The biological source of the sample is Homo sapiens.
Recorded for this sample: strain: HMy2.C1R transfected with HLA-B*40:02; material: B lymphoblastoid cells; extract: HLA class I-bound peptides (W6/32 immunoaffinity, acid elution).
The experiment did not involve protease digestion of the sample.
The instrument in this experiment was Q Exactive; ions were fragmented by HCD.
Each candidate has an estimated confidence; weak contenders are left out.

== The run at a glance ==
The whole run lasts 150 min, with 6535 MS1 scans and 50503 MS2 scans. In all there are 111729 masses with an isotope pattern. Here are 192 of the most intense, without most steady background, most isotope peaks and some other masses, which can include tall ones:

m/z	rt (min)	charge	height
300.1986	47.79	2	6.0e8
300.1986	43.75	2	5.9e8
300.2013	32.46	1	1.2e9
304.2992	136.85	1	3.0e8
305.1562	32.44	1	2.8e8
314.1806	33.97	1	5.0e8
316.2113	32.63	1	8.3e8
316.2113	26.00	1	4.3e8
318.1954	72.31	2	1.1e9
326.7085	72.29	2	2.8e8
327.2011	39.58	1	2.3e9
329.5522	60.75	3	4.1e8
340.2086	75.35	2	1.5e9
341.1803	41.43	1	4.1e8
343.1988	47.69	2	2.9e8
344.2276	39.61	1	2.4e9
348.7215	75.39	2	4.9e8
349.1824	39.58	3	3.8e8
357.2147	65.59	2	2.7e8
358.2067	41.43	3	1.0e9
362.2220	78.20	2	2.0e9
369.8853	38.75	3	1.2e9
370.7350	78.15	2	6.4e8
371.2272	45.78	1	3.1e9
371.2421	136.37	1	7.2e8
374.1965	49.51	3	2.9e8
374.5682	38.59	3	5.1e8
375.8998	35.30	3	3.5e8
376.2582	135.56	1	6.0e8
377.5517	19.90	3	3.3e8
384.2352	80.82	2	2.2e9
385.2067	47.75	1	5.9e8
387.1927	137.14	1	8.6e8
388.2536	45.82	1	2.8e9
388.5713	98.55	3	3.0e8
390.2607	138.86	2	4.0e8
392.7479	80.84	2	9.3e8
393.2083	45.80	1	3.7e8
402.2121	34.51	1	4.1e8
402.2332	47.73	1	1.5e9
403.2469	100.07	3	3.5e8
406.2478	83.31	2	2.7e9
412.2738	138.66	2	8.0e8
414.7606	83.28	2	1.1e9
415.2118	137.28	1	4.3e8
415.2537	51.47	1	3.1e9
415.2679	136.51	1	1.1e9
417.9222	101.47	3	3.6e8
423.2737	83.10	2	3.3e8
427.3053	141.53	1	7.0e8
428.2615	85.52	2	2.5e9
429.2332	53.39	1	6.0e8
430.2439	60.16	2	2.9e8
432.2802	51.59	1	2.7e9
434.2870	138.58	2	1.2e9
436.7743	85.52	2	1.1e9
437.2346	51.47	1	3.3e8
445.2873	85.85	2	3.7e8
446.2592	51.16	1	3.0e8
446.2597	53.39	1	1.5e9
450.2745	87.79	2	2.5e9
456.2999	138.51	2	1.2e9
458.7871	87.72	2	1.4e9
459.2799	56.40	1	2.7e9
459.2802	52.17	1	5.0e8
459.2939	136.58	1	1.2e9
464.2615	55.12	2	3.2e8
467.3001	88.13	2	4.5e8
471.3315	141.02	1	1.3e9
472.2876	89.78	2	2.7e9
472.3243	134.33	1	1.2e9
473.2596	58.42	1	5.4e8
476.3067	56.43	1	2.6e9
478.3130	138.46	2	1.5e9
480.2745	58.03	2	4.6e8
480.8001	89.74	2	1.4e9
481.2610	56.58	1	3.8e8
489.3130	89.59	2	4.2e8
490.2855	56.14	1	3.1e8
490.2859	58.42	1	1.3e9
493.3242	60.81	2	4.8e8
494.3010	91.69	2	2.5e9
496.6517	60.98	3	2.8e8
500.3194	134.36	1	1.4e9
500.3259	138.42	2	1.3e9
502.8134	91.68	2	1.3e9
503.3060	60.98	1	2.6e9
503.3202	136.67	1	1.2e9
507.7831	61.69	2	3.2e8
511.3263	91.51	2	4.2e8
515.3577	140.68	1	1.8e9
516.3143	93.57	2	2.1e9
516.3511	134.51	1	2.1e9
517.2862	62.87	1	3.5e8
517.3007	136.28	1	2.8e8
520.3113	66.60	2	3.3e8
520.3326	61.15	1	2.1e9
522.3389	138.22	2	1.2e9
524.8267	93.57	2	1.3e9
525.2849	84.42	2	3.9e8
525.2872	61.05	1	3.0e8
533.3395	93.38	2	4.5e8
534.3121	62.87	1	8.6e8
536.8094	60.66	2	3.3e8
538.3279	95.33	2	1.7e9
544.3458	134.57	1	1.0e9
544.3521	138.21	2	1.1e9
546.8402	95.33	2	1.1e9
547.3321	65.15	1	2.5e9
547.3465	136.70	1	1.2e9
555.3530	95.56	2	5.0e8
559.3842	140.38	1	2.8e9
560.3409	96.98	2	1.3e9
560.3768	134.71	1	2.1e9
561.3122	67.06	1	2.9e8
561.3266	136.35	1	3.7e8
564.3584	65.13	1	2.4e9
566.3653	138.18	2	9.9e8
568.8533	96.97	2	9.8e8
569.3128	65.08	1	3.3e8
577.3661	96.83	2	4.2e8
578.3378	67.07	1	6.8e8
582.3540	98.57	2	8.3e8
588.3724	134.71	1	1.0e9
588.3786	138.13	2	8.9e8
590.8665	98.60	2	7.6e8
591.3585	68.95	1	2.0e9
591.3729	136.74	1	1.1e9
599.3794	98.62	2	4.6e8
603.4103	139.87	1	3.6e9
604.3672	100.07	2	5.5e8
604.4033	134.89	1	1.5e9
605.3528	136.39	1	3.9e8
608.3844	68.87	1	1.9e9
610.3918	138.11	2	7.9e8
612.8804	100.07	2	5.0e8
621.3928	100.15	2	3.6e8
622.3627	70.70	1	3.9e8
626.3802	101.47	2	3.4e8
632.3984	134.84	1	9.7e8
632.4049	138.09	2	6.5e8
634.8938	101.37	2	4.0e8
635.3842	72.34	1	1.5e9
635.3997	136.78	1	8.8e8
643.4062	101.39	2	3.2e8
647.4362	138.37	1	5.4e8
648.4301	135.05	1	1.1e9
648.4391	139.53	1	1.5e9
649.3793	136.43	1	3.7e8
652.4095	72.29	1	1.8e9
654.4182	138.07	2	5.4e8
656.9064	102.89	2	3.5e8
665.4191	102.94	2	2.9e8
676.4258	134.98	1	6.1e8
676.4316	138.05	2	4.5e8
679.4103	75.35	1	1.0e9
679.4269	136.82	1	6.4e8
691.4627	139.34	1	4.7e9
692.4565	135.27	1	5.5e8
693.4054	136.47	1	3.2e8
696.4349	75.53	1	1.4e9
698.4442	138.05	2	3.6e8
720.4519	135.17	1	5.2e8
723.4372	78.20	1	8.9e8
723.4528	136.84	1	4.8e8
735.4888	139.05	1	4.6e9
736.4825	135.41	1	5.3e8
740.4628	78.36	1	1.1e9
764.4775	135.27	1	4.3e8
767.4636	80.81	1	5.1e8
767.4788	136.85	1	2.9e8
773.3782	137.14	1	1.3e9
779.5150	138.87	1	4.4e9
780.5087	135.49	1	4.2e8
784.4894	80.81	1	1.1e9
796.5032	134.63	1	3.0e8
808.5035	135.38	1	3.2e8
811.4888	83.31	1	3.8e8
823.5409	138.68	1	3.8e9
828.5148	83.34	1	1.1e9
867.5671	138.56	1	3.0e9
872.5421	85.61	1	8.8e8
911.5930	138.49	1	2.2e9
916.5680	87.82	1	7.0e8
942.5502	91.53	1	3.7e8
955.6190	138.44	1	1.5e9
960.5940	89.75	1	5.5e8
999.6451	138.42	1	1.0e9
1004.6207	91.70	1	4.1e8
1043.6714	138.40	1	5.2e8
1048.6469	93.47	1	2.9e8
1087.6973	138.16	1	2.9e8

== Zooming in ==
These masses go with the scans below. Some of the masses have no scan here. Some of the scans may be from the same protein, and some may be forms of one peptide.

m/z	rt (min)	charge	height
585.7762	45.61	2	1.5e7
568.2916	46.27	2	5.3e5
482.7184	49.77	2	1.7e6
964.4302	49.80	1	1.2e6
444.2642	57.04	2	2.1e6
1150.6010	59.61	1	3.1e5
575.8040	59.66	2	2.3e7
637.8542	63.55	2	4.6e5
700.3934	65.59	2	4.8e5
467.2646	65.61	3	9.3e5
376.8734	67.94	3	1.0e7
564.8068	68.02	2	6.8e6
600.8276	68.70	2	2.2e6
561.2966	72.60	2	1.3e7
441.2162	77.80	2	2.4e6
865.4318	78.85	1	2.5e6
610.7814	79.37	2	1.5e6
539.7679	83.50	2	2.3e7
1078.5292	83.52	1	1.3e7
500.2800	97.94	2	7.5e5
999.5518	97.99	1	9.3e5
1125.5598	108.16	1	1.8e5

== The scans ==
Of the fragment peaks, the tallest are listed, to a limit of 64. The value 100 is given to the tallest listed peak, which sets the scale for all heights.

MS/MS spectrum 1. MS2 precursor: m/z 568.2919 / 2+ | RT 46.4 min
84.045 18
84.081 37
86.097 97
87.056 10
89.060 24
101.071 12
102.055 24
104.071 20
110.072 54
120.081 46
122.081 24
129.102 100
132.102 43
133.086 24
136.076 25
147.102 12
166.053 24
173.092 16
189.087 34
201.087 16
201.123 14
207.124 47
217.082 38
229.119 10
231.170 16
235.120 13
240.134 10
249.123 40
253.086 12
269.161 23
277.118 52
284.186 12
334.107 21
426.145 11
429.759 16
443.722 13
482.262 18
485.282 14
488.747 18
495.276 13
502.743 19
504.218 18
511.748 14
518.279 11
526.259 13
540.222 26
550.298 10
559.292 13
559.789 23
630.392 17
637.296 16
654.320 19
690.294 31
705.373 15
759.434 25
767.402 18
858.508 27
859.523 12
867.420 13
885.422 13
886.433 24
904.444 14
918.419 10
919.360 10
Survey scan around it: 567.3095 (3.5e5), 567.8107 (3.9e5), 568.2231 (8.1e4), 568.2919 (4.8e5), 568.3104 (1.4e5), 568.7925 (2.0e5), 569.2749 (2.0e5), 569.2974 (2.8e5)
Best candidate: [Gln->pyro-Glu]-QEKLQEQHL
P(correct): 0.99
Source protein: Bcl-2-like protein 13 (BCL2L13, Q9BXK5)
Matched peaks:
* 132.102 = y1
* 269.161 = y2
* 526.259 = y4
* 654.320 = y5
* 767.402 = y6
* 482.262 = b4
* 867.420 = b7
* 502.743 = b8++
* 637.296 = y5-NH3
* 84.045 = a1
* 84.081 = Imm-K-NH3
* 86.097 = Imm-L/I
* 101.071 = Imm-Q
* 102.055 = Imm-E
* 110.072 = Imm-H

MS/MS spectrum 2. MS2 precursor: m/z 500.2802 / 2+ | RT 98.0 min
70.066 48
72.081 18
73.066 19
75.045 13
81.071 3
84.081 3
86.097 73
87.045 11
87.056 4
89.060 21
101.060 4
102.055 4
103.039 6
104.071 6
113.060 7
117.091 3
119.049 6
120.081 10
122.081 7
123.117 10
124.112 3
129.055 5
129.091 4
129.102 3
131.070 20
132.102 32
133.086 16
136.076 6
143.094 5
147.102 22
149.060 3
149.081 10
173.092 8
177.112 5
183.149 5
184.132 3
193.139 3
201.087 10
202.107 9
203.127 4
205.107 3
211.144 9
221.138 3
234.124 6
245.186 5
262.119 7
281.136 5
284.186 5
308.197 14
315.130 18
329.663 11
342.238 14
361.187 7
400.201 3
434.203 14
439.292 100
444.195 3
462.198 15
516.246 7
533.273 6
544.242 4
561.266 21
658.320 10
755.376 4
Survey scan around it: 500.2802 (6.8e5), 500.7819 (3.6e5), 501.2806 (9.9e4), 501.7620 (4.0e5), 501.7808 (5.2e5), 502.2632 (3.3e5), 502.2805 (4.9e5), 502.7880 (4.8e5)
Best candidate: AENFVPPLL
P(correct): 0.99
Source protein: Exportin-1 (XPO1, O14980)
Matched peaks:
* 132.102 = y1
* 245.186 = y2
* 342.238 = y3
* 439.292 = y4
* 201.087 = b2
* 315.130 = b3
* 462.198 = b4
* 561.266 = b5
* 658.320 = b6
* 755.376 = b7
* 544.242 = b5-NH3
* 173.092 = a2
* 434.203 = a4
* 533.273 = a5
* 183.149 = internal PL-CO
* 211.144 = internal PL
* 234.124 = internal NF-CO
* 262.119 = internal NF
* 308.197 = internal PPL
* 361.187 = internal NFV
* 70.066 = Imm-P
* 72.081 = Imm-V
* 86.097 = Imm-L/I
* 87.056 = Imm-N
* 102.055 = Imm-E
* 120.081 = Imm-F

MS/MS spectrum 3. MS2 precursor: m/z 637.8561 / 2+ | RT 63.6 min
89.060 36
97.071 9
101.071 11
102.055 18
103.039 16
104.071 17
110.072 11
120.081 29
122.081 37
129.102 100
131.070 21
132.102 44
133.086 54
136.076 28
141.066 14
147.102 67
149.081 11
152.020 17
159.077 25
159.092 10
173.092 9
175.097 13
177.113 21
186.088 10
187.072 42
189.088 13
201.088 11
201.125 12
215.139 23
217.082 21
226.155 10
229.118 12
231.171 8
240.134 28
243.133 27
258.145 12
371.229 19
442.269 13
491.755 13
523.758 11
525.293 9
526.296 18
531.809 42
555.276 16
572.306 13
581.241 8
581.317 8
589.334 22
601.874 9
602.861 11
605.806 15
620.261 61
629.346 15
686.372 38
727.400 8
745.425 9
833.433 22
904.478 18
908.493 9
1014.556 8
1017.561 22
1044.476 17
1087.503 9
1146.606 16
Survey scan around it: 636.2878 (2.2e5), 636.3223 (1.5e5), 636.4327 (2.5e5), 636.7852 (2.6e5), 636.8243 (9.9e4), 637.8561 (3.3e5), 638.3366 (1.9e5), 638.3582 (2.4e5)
Best candidate: KEIAFPKAEEL
P(correct): 0.99
Source protein: STAM-binding protein (STAMBP, O95630)
Matched peaks:
* 132.102 = y1
* 686.372 = y6
* 833.433 = y7
* 904.478 = y8
* 1017.561 = y9
* 1146.606 = y10
* 258.145 = b2
* 371.229 = b3
* 442.269 = b4
* 589.334 = b5
* 1014.556 = b9
* 572.306 = b10++
* 243.133 = y2-H2O
* 240.134 = b2-H2O
* 629.346 = precursor-NH3++
* 555.276 = internal PKAEE
* 102.055 = Imm-E
* 120.081 = Imm-F

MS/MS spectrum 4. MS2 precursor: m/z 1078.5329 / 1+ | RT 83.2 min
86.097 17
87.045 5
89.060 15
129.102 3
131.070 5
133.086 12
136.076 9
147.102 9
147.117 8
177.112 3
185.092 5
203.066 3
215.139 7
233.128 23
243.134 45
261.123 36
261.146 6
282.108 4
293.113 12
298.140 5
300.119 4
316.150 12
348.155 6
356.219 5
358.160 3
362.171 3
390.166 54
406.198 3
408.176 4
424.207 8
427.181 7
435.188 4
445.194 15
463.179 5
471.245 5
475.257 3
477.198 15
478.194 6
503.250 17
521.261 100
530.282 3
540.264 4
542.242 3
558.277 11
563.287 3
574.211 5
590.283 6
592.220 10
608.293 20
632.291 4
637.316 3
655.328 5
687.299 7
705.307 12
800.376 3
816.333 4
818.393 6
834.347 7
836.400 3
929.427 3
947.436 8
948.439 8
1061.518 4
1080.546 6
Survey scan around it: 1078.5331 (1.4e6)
Best candidate: IEIDSPYEI
P(correct): 0.99
Source protein: Dolichyl-diphosphooligosaccharide--protein glycosyltransferase subunit 1 (RPN1, P04843)
Matched peaks:
* 261.146 = y2
* 424.207 = y3
* 521.261 = y4
* 608.293 = y5
* 836.400 = y7
* 243.134 = b2
* 356.219 = b3
* 471.245 = b4
* 558.277 = b5
* 655.328 = b6
* 818.393 = b7
* 947.436 = b8
* 406.198 = y3-H2O
* 503.250 = y4-H2O
* 590.283 = y5-H2O
* 705.307 = y6-H2O
* 540.264 = b5-H2O
* 637.316 = b6-H2O
* 800.376 = b7-H2O
* 929.427 = b8-H2O
* 215.139 = a2
* 530.282 = a5
* 185.092 = internal SP
* 203.066 = internal DS
* 233.128 = internal PY-CO
* 261.123 = internal PY
* 282.108 = internal DSP-H2O
* 293.113 = internal YE
* 298.140 = internal IDS-H2O
* 300.119 = internal DSP
* 316.150 = internal IDS
* 348.155 = internal SPY
* 358.160 = internal EID
* 390.166 = internal PYE
* 445.194 = internal EIDS
* 463.179 = internal DSPY
* 477.198 = internal SPYE
* 86.097 = Imm-L/I
* 136.076 = Imm-Y
* 948.439 = b8 isotope

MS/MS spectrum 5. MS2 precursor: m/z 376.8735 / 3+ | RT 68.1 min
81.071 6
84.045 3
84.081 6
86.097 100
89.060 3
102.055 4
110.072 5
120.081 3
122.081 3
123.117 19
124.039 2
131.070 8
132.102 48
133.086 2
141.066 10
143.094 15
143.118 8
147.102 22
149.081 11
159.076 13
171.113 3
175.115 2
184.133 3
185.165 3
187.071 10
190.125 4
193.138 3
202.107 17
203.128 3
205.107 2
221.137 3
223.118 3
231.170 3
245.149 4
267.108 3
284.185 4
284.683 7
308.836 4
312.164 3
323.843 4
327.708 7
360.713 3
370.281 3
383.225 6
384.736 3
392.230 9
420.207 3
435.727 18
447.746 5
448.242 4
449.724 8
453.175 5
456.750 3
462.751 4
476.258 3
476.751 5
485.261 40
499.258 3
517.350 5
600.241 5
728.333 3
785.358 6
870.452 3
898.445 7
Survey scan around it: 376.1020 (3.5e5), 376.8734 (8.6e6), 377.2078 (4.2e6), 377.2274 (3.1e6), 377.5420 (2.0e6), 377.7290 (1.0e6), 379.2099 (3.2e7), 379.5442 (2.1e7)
Best candidate: GEEHFKGLVL
P(correct): 0.99
Source protein: Albumin (ALB, P02769, Bos taurus), a common contaminant
Matched peaks:
* 132.102 = y1
* 231.170 = y2
* 187.071 = b2
* 453.175 = b4
* 600.241 = b5
* 728.333 = b6
* 785.358 = b7
* 898.445 = b8
* 449.724 = b8++
* 499.258 = b9++
* 159.076 = a2
* 870.452 = a8
* 143.118 = internal GL-CO
* 171.113 = internal GL
* 267.108 = internal EH
* 84.045 = Imm-E-H2O
* 84.081 = Imm-K-NH3
* 86.097 = Imm-L/I
* 102.055 = Imm-E
* 110.072 = Imm-H
* 120.081 = Imm-F

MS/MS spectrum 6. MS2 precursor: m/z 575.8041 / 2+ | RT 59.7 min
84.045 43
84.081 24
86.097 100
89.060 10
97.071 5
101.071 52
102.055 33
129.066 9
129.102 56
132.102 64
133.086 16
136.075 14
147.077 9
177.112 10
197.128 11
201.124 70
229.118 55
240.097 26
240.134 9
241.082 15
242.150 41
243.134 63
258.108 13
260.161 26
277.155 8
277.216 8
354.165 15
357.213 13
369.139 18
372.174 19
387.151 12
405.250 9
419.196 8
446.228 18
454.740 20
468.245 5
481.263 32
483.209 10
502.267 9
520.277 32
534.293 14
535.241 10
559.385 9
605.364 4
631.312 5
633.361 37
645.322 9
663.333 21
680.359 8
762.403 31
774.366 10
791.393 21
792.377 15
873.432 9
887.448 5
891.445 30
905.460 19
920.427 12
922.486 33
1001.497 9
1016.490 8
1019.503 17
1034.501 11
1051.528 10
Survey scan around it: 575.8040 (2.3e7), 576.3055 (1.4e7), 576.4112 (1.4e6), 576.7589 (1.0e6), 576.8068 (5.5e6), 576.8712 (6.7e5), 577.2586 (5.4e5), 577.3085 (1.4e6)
Best candidate: VEKYIEEQL
P(correct): 0.99
Source protein: ADP-ribosylation factor-like protein 2-binding protein (ARL2BP, Q9Y2Y0)
Matched peaks:
* 132.102 = y1
* 260.161 = y2
* 922.486 = y7
* 1051.528 = y8
* 229.118 = b2
* 357.213 = b3
* 520.277 = b4
* 633.361 = b5
* 762.403 = b6
* 891.445 = b7
* 446.228 = b7++
* 1019.503 = b8
* 242.150 = y2-H2O
* 243.134 = y2-NH3
* 372.174 = y3-NH3
* 905.460 = y7-NH3
* 1034.501 = y8-NH3
* 502.267 = b4-H2O
* 873.432 = b7-H2O
* 1001.497 = b8-H2O
* 201.124 = a2
* 605.364 = a5
* 240.097 = internal EQ-H2O
* 258.108 = internal EQ
* 277.155 = internal YI
* 369.139 = internal EEQ-H2O
* 387.151 = internal EEQ
* 405.250 = internal KYI
* 534.293 = internal EKYI
* 535.241 = internal YIEE
* 84.045 = Imm-E-H2O
* 84.081 = Imm-K-NH3
* 86.097 = Imm-L/I
* 101.071 = Imm-Q
* 102.055 = Imm-E
* 136.075 = Imm-Y

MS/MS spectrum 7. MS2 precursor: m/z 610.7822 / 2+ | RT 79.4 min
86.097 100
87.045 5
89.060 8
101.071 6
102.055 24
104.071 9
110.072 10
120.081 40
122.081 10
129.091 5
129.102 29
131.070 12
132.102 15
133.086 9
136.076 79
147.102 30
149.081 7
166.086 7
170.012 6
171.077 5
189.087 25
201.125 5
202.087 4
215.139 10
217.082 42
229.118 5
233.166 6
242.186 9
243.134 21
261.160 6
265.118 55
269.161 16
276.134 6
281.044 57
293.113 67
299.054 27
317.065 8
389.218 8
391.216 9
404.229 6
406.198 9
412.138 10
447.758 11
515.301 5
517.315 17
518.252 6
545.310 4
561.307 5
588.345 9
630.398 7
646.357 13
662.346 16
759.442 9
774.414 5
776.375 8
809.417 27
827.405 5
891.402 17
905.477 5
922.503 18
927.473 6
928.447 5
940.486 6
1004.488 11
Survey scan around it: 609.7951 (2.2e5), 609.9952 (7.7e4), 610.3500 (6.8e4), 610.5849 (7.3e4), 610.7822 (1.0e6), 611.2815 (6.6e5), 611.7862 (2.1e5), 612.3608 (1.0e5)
Best candidate: SELDNM[Oxidation]FVHL
P(correct): 0.99
Source protein: Polyglutamylase complex subunit TTLL1 (TTLL1, O95922)
Matched peaks:
* 132.102 = y1
* 269.161 = y2
* 515.301 = y4
* 776.375 = y6
* 891.402 = y7
* 1004.488 = y8
* 217.082 = b2
* 827.405 = y7-CH4SO
* 940.486 = y8-CH4SO
* 189.087 = a2
* 86.097 = Imm-L/I
* 102.055 = Imm-E
* 110.072 = Imm-H
* 120.081 = Imm-F

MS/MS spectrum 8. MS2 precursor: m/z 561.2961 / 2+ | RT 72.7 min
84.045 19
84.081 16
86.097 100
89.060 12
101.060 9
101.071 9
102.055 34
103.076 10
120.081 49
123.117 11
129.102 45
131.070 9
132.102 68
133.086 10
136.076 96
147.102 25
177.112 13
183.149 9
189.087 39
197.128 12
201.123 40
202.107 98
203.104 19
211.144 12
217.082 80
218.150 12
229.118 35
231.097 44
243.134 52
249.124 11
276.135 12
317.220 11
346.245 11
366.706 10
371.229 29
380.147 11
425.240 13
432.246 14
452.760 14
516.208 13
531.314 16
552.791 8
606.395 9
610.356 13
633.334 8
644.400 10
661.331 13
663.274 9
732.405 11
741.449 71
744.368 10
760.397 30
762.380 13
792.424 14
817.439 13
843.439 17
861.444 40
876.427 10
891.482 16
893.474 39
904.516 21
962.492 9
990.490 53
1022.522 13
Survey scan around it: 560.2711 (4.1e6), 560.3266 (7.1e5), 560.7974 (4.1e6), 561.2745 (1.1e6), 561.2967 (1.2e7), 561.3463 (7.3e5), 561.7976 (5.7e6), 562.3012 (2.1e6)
Best candidate: VEFREVTEL
P(correct): 0.99
Source protein: Transcription initiation factor IIA subunit 2 (GTF2A2, P52657)
Matched peaks:
* 132.102 = y1
* 893.474 = y7
* 1022.522 = y8
* 229.118 = b2
* 661.331 = b5
* 760.397 = b6
* 861.444 = b7
* 990.490 = b8
* 243.134 = y2-H2O
* 843.439 = b7-H2O
* 201.123 = a2
* 633.334 = a5
* 732.405 = a6
* 962.492 = a8
* 84.045 = Imm-E-H2O
* 86.097 = Imm-L/I
* 102.055 = Imm-E
* 120.081 = Imm-F
Looks chimeric with: SEYPIVDGKL/2 at m/z 560.80, with b2 217.082, y3 317.220, b3 380.147, y4 432.246, y5 531.314, y6 644.400, y7 741.449, y8 904.516

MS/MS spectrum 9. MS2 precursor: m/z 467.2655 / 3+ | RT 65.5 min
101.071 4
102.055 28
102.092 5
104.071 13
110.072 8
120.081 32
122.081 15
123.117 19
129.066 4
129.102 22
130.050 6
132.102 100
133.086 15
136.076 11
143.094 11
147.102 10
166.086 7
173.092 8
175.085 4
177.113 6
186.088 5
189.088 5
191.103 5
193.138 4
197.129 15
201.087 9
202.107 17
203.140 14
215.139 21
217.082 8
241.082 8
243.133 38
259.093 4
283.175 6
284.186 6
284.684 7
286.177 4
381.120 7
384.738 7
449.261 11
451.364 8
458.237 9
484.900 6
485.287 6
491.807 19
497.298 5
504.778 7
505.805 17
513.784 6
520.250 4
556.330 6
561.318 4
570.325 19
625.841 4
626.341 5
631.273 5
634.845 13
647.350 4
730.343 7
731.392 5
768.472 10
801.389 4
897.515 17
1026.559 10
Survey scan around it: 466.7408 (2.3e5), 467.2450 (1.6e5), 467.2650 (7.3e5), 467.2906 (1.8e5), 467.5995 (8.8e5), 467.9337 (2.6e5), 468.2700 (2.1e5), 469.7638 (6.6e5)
Best candidate: LEKRLQEIEEL
P(correct): 0.99
Source protein: SRSF protein kinase 2 (SRPK2, P78362)
Matched peaks:
* 132.102 = y1
* 243.133 = b2
* 768.472 = b6
* 384.738 = b6++
* 897.515 = b7
* 449.261 = b7++
* 505.805 = b8++
* 570.325 = b9++
* 634.845 = b10++
* 177.113 = b3-H2O++
* 561.318 = b9-H2O++
* 625.841 = b10-H2O++
* 215.139 = a2
* 101.071 = Imm-Q
* 102.055 = Imm-E
* 626.341 = b10-H2O++ isotope

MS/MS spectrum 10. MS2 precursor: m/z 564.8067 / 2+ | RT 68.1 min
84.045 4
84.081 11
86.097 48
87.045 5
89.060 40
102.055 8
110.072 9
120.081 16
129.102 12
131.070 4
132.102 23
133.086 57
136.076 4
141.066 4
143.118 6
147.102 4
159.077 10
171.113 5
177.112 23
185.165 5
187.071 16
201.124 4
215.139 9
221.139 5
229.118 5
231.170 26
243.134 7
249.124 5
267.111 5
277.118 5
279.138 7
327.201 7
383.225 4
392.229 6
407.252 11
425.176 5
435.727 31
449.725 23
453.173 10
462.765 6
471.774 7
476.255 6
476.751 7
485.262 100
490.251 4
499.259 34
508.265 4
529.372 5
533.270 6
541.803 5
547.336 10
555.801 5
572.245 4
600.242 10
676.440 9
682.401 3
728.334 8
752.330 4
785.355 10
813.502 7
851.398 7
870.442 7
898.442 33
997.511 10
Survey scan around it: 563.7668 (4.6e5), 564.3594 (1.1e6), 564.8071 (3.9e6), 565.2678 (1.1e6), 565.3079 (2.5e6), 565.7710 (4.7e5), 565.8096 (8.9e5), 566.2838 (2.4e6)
Same neutral mass as scan 5, in a different charge state and at about the same time. The peaks in common include scan 5's b5, b6, b7, b8, b8++, b9++, y1 and y2.
Best candidate: GEEHFKGLVL
P(correct): 0.99
Source protein: Albumin (ALB, P02769, Bos taurus), a common contaminant
Matched peaks:
* 132.102 = y1
* 231.170 = y2
* 529.372 = y5
* 676.440 = y6
* 813.502 = y7
* 407.252 = y7++
* 471.774 = y8++
* 187.071 = b2
* 453.173 = b4
* 600.242 = b5
* 728.334 = b6
* 785.355 = b7
* 898.442 = b8
* 449.725 = b8++
* 997.511 = b9
* 499.259 = b9++
* 462.765 = y8-H2O++
* 490.251 = b9-H2O++
* 159.077 = a2
* 425.176 = a4
* 572.245 = a5
* 870.442 = a8
* 555.801 = precursor-H2O++
* 143.118 = internal GL-CO
* 171.113 = internal GL
* 267.111 = internal EH
* 84.045 = Imm-E-H2O
* 84.081 = Imm-K-NH3
* 86.097 = Imm-L/I
* 102.055 = Imm-E
* 110.072 = Imm-H
* 120.081 = Imm-F

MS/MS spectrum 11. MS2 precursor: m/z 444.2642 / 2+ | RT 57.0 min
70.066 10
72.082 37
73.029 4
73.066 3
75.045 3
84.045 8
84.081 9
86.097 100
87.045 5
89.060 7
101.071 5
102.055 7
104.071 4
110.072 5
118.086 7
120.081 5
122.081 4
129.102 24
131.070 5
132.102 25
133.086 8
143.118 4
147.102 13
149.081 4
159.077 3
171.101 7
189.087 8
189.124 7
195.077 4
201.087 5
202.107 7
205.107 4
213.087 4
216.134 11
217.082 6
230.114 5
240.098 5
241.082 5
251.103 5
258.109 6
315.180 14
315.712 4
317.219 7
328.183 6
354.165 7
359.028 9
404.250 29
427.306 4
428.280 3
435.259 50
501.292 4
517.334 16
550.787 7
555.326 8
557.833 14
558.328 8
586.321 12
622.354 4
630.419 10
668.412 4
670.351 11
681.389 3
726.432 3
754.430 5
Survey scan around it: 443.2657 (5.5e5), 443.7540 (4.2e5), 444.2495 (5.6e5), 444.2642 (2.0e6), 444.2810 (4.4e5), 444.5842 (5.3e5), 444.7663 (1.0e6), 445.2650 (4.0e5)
Best candidate: QELLSKGL
P(correct): 0.90
Lower-ranked matches: QEIISKGL (confidence 0.10)
The sequence fits with Ile and with Leu.
Source protein: Small ribosomal subunit protein eS25 (RPS25, P62851) (or a close relative)
Matched peaks, assuming the first:
* 132.102 = y1
* 189.124 = y2
* 317.219 = y3
* 404.250 = y4
* 517.334 = y5
* 630.419 = y6
* 315.712 = y6++
* 258.109 = b2
* 240.098 = b2-H2O
* 241.082 = b2-NH3
* 354.165 = b3-NH3
* 681.389 = b6-H2O
* 101.071 = a1
* 230.114 = a2
* 435.259 = precursor-H2O++
* 216.134 = internal SK
* 84.045 = Imm-E-H2O
* 84.081 = Imm-K-NH3
* 86.097 = Imm-L/I
* 102.055 = Imm-E

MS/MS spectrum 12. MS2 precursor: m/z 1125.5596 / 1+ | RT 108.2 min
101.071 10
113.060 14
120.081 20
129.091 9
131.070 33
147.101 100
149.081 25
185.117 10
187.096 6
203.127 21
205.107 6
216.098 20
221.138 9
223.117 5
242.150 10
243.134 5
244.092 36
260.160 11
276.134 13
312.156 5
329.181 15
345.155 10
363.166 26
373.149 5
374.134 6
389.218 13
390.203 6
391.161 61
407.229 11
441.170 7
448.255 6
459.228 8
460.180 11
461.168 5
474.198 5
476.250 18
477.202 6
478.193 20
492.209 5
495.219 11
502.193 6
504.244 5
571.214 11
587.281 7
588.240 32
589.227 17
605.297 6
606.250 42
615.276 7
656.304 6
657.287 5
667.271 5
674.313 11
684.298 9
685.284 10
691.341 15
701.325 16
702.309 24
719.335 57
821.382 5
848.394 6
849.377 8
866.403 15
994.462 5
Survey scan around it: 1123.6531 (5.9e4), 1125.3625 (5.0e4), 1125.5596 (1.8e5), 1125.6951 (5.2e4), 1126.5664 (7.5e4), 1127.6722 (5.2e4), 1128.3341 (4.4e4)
Best candidate: NEFSQIFQL
P(correct): 0.99
Source protein: Exportin-1 (XPO1, O14980)
Matched peaks:
* 260.160 = y2
* 407.229 = y3
* 244.092 = b2
* 391.161 = b3
* 478.193 = b4
* 606.250 = b5
* 719.335 = b6
* 866.403 = b7
* 994.462 = b8
* 242.150 = y2-H2O
* 389.218 = y3-H2O
* 460.180 = b4-H2O
* 461.168 = b4-NH3
* 588.240 = b5-H2O
* 589.227 = b5-NH3
* 701.325 = b6-H2O
* 702.309 = b6-NH3
* 848.394 = b7-H2O
* 849.377 = b7-NH3
* 216.098 = a2
* 363.166 = a3
* 691.341 = a6
* 276.134 = internal FQ
* 329.181 = internal SQI
* 476.250 = internal FSQI
* 492.209 = internal EFSQ
* 101.071 = Imm-Q
* 120.081 = Imm-F

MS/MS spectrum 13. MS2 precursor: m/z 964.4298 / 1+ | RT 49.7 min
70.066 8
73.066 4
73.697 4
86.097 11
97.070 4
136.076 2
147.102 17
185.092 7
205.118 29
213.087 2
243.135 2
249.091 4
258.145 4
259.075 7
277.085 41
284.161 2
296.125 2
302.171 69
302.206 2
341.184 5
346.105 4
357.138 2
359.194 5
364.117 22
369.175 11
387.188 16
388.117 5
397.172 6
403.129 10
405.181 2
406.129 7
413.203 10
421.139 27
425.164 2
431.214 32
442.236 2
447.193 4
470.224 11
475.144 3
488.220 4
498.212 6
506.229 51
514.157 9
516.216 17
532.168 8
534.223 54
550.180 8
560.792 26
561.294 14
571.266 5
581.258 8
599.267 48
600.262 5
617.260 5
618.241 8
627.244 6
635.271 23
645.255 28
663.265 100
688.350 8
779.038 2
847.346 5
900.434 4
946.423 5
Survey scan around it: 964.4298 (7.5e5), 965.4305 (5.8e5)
Best candidate: M[Oxidation]ESGIEPSV
P(correct): 0.99
Source protein: Glucose-induced degradation protein 8 homolog (GID8, Q9NWU2)
Matched peaks:
* 205.118 = y2
* 302.171 = y3
* 431.214 = y4
* 688.350 = y7
* 277.085 = b2
* 364.117 = b3
* 421.139 = b4
* 534.223 = b5
* 663.265 = b6
* 847.346 = b8
* 284.161 = y3-H2O
* 413.203 = y4-H2O
* 213.087 = b2-CH4SO
* 357.138 = b4-CH4SO
* 403.129 = b4-H2O
* 470.224 = b5-CH4SO
* 516.216 = b5-H2O
* 599.267 = b6-CH4SO
* 645.255 = b6-H2O
* 249.091 = a2
* 506.229 = a5
* 635.271 = a6
* 900.434 = precursor-CH4SO
* 946.423 = precursor-H2O
* 185.092 = internal PS
* 243.135 = internal IE
* 258.145 = internal SGI
* 387.188 = internal ESGI
* 70.066 = Imm-P
* 86.097 = Imm-L/I

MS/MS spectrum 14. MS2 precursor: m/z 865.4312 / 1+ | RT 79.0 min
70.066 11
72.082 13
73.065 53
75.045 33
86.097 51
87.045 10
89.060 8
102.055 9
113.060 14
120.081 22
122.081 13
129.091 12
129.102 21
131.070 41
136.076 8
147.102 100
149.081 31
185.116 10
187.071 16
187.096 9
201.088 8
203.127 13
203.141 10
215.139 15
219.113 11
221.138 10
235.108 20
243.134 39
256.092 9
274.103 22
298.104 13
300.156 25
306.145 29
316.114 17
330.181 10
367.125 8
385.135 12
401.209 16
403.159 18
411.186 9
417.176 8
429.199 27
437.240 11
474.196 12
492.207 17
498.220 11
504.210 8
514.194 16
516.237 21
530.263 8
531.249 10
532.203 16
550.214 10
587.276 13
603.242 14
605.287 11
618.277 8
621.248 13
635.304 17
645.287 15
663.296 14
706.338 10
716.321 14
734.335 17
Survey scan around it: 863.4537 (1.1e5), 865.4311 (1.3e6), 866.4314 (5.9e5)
Best candidate: LEGESFAL
P(correct): 0.75
Lower-ranked matches: DAELSFAL (confidence 0.20)
More than one sequence is compatible with the scan.
Source protein: ADP-ribosylation factor-like protein 2-binding protein (ARL2BP, Q9Y2Y0), if the peptide is right
Matched peaks, assuming the first:
* 203.141 = y2
* 437.240 = y4
* 243.134 = b2
* 300.156 = b3
* 429.199 = b4
* 663.296 = b6
* 734.335 = b7
* 411.186 = b4-H2O
* 498.220 = b5-H2O
* 645.287 = b6-H2O
* 716.321 = b7-H2O
* 215.139 = a2
* 635.304 = a6
* 706.338 = a7
* 256.092 = internal GES-H2O
* 274.103 = internal GES
* 298.104 = internal EGE-H2O
* 306.145 = internal SFA
* 316.114 = internal EGE
* 86.097 = Imm-L/I
* 102.055 = Imm-E
* 120.081 = Imm-F

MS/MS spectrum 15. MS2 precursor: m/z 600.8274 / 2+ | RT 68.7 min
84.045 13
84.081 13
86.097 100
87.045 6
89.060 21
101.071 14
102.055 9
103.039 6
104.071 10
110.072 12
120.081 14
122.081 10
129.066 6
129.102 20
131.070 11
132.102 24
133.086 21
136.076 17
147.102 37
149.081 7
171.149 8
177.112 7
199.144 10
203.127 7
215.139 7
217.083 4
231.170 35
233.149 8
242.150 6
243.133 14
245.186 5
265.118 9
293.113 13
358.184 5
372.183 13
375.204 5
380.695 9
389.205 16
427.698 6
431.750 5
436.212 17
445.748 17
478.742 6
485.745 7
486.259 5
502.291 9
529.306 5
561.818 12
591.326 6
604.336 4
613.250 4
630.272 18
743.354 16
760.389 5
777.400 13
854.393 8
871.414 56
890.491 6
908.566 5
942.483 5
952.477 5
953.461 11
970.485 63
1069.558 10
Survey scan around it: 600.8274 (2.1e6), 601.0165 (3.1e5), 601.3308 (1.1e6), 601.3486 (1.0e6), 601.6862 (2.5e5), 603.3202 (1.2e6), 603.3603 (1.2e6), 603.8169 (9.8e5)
Best candidate: KEEENLQVVL
P(correct): 0.99
Source protein: Centriolin (CNTRL, Q7Z7A1)
Matched peaks:
* 132.102 = y1
* 231.170 = y2
* 630.272 = b5
* 743.354 = b6
* 372.183 = b6++
* 871.414 = b7
* 436.212 = b7++
* 970.485 = b8
* 485.745 = b8++
* 1069.558 = b9
* 613.250 = b5-NH3
* 854.393 = b7-NH3
* 427.698 = b7-NH3++
* 952.477 = b8-H2O
* 953.461 = b8-NH3
* 942.483 = a8
* 171.149 = internal VV-CO
* 199.144 = internal VV
* 242.150 = internal LQ
* 84.045 = Imm-E-H2O
* 84.081 = Imm-K-NH3
* 86.097 = Imm-L/I
* 101.071 = Imm-Q
* 102.055 = Imm-E

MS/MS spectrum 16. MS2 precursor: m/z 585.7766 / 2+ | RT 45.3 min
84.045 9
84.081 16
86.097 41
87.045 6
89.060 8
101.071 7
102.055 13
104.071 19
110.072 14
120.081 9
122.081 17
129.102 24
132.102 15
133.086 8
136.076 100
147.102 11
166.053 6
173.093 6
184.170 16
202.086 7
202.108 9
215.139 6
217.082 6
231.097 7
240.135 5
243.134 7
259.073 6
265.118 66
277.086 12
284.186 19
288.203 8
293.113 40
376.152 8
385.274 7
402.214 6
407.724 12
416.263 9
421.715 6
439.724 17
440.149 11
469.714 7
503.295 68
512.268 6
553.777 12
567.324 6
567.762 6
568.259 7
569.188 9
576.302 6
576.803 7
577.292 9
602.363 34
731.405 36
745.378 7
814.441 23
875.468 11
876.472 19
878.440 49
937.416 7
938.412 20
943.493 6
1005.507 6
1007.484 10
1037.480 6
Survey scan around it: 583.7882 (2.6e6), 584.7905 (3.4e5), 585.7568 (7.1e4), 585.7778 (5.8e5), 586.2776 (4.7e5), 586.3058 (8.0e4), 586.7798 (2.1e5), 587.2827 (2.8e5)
Best candidate: YEM[Oxidation]EVSQRL
P(correct): 0.99
Source protein: Lon protease homolog 2, peroxisomal (LONP2, Q86WA8)
Matched peaks:
* 132.102 = y1
* 288.203 = y2
* 416.263 = y3
* 503.295 = y4
* 602.363 = y5
* 731.405 = y6
* 878.440 = y7
* 439.724 = y7++
* 1007.484 = y8
* 293.113 = b2
* 440.149 = b3
* 569.188 = b4
* 814.441 = y7-CH4SO
* 407.724 = y7-CH4SO++
* 376.152 = b3-CH4SO
* 265.118 = a2
* 553.777 = precursor-CH4SO++
* 259.073 = internal EM[Oxidation]-H2O
* 277.086 = internal EM[Oxidation]
* 84.045 = Imm-E-H2O
* 86.097 = Imm-L/I
* 101.071 = Imm-Q
* 102.055 = Imm-E
* 136.076 = Imm-Y

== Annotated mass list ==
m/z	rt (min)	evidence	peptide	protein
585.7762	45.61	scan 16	YEM[Oxidation]EVSQRL	LONP2
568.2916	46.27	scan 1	[Gln->pyro-Glu]-QEKLQEQHL	BCL2L13
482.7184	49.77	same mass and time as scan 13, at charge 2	M[Oxidation]ESGIEPSV	GID8
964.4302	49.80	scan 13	M[Oxidation]ESGIEPSV	GID8
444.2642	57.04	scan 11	QELLSKGL	RPS25 (or a close relative)
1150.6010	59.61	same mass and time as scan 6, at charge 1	VEKYIEEQL	ARL2BP
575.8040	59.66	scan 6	VEKYIEEQL	ARL2BP
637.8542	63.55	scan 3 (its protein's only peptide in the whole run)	KEIAFPKAEEL	STAMBP (rests on one peptide)
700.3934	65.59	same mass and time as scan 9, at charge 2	LEKRLQEIEEL	SRPK2
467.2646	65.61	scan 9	LEKRLQEIEEL	SRPK2
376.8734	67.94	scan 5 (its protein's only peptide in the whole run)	GEEHFKGLVL	ALB of Bos taurus, a contaminant (rests on one peptide)
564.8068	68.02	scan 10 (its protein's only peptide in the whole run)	GEEHFKGLVL	ALB of Bos taurus, a contaminant (rests on one peptide)
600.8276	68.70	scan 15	KEEENLQVVL	CNTRL
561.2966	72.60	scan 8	VEFREVTEL	GTF2A2
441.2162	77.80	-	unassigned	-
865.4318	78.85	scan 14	LEGESFAL (uncertain)	ARL2BP, if the peptide is right
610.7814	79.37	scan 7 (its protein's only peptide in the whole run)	SELDNM[Oxidation]FVHL	TTLL1 (rests on one peptide)
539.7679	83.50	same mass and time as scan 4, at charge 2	IEIDSPYEI	RPN1
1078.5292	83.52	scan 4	IEIDSPYEI	RPN1
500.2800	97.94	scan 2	AENFVPPLL	XPO1
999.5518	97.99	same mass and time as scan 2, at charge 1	AENFVPPLL	XPO1
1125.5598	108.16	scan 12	NEFSQIFQL	XPO1

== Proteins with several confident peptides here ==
- Scans 2 and 12: 2 peptides of Exportin-1 (XPO1, O14980). These scans cover residues 200-208 and 773-781 of its 1071 residues.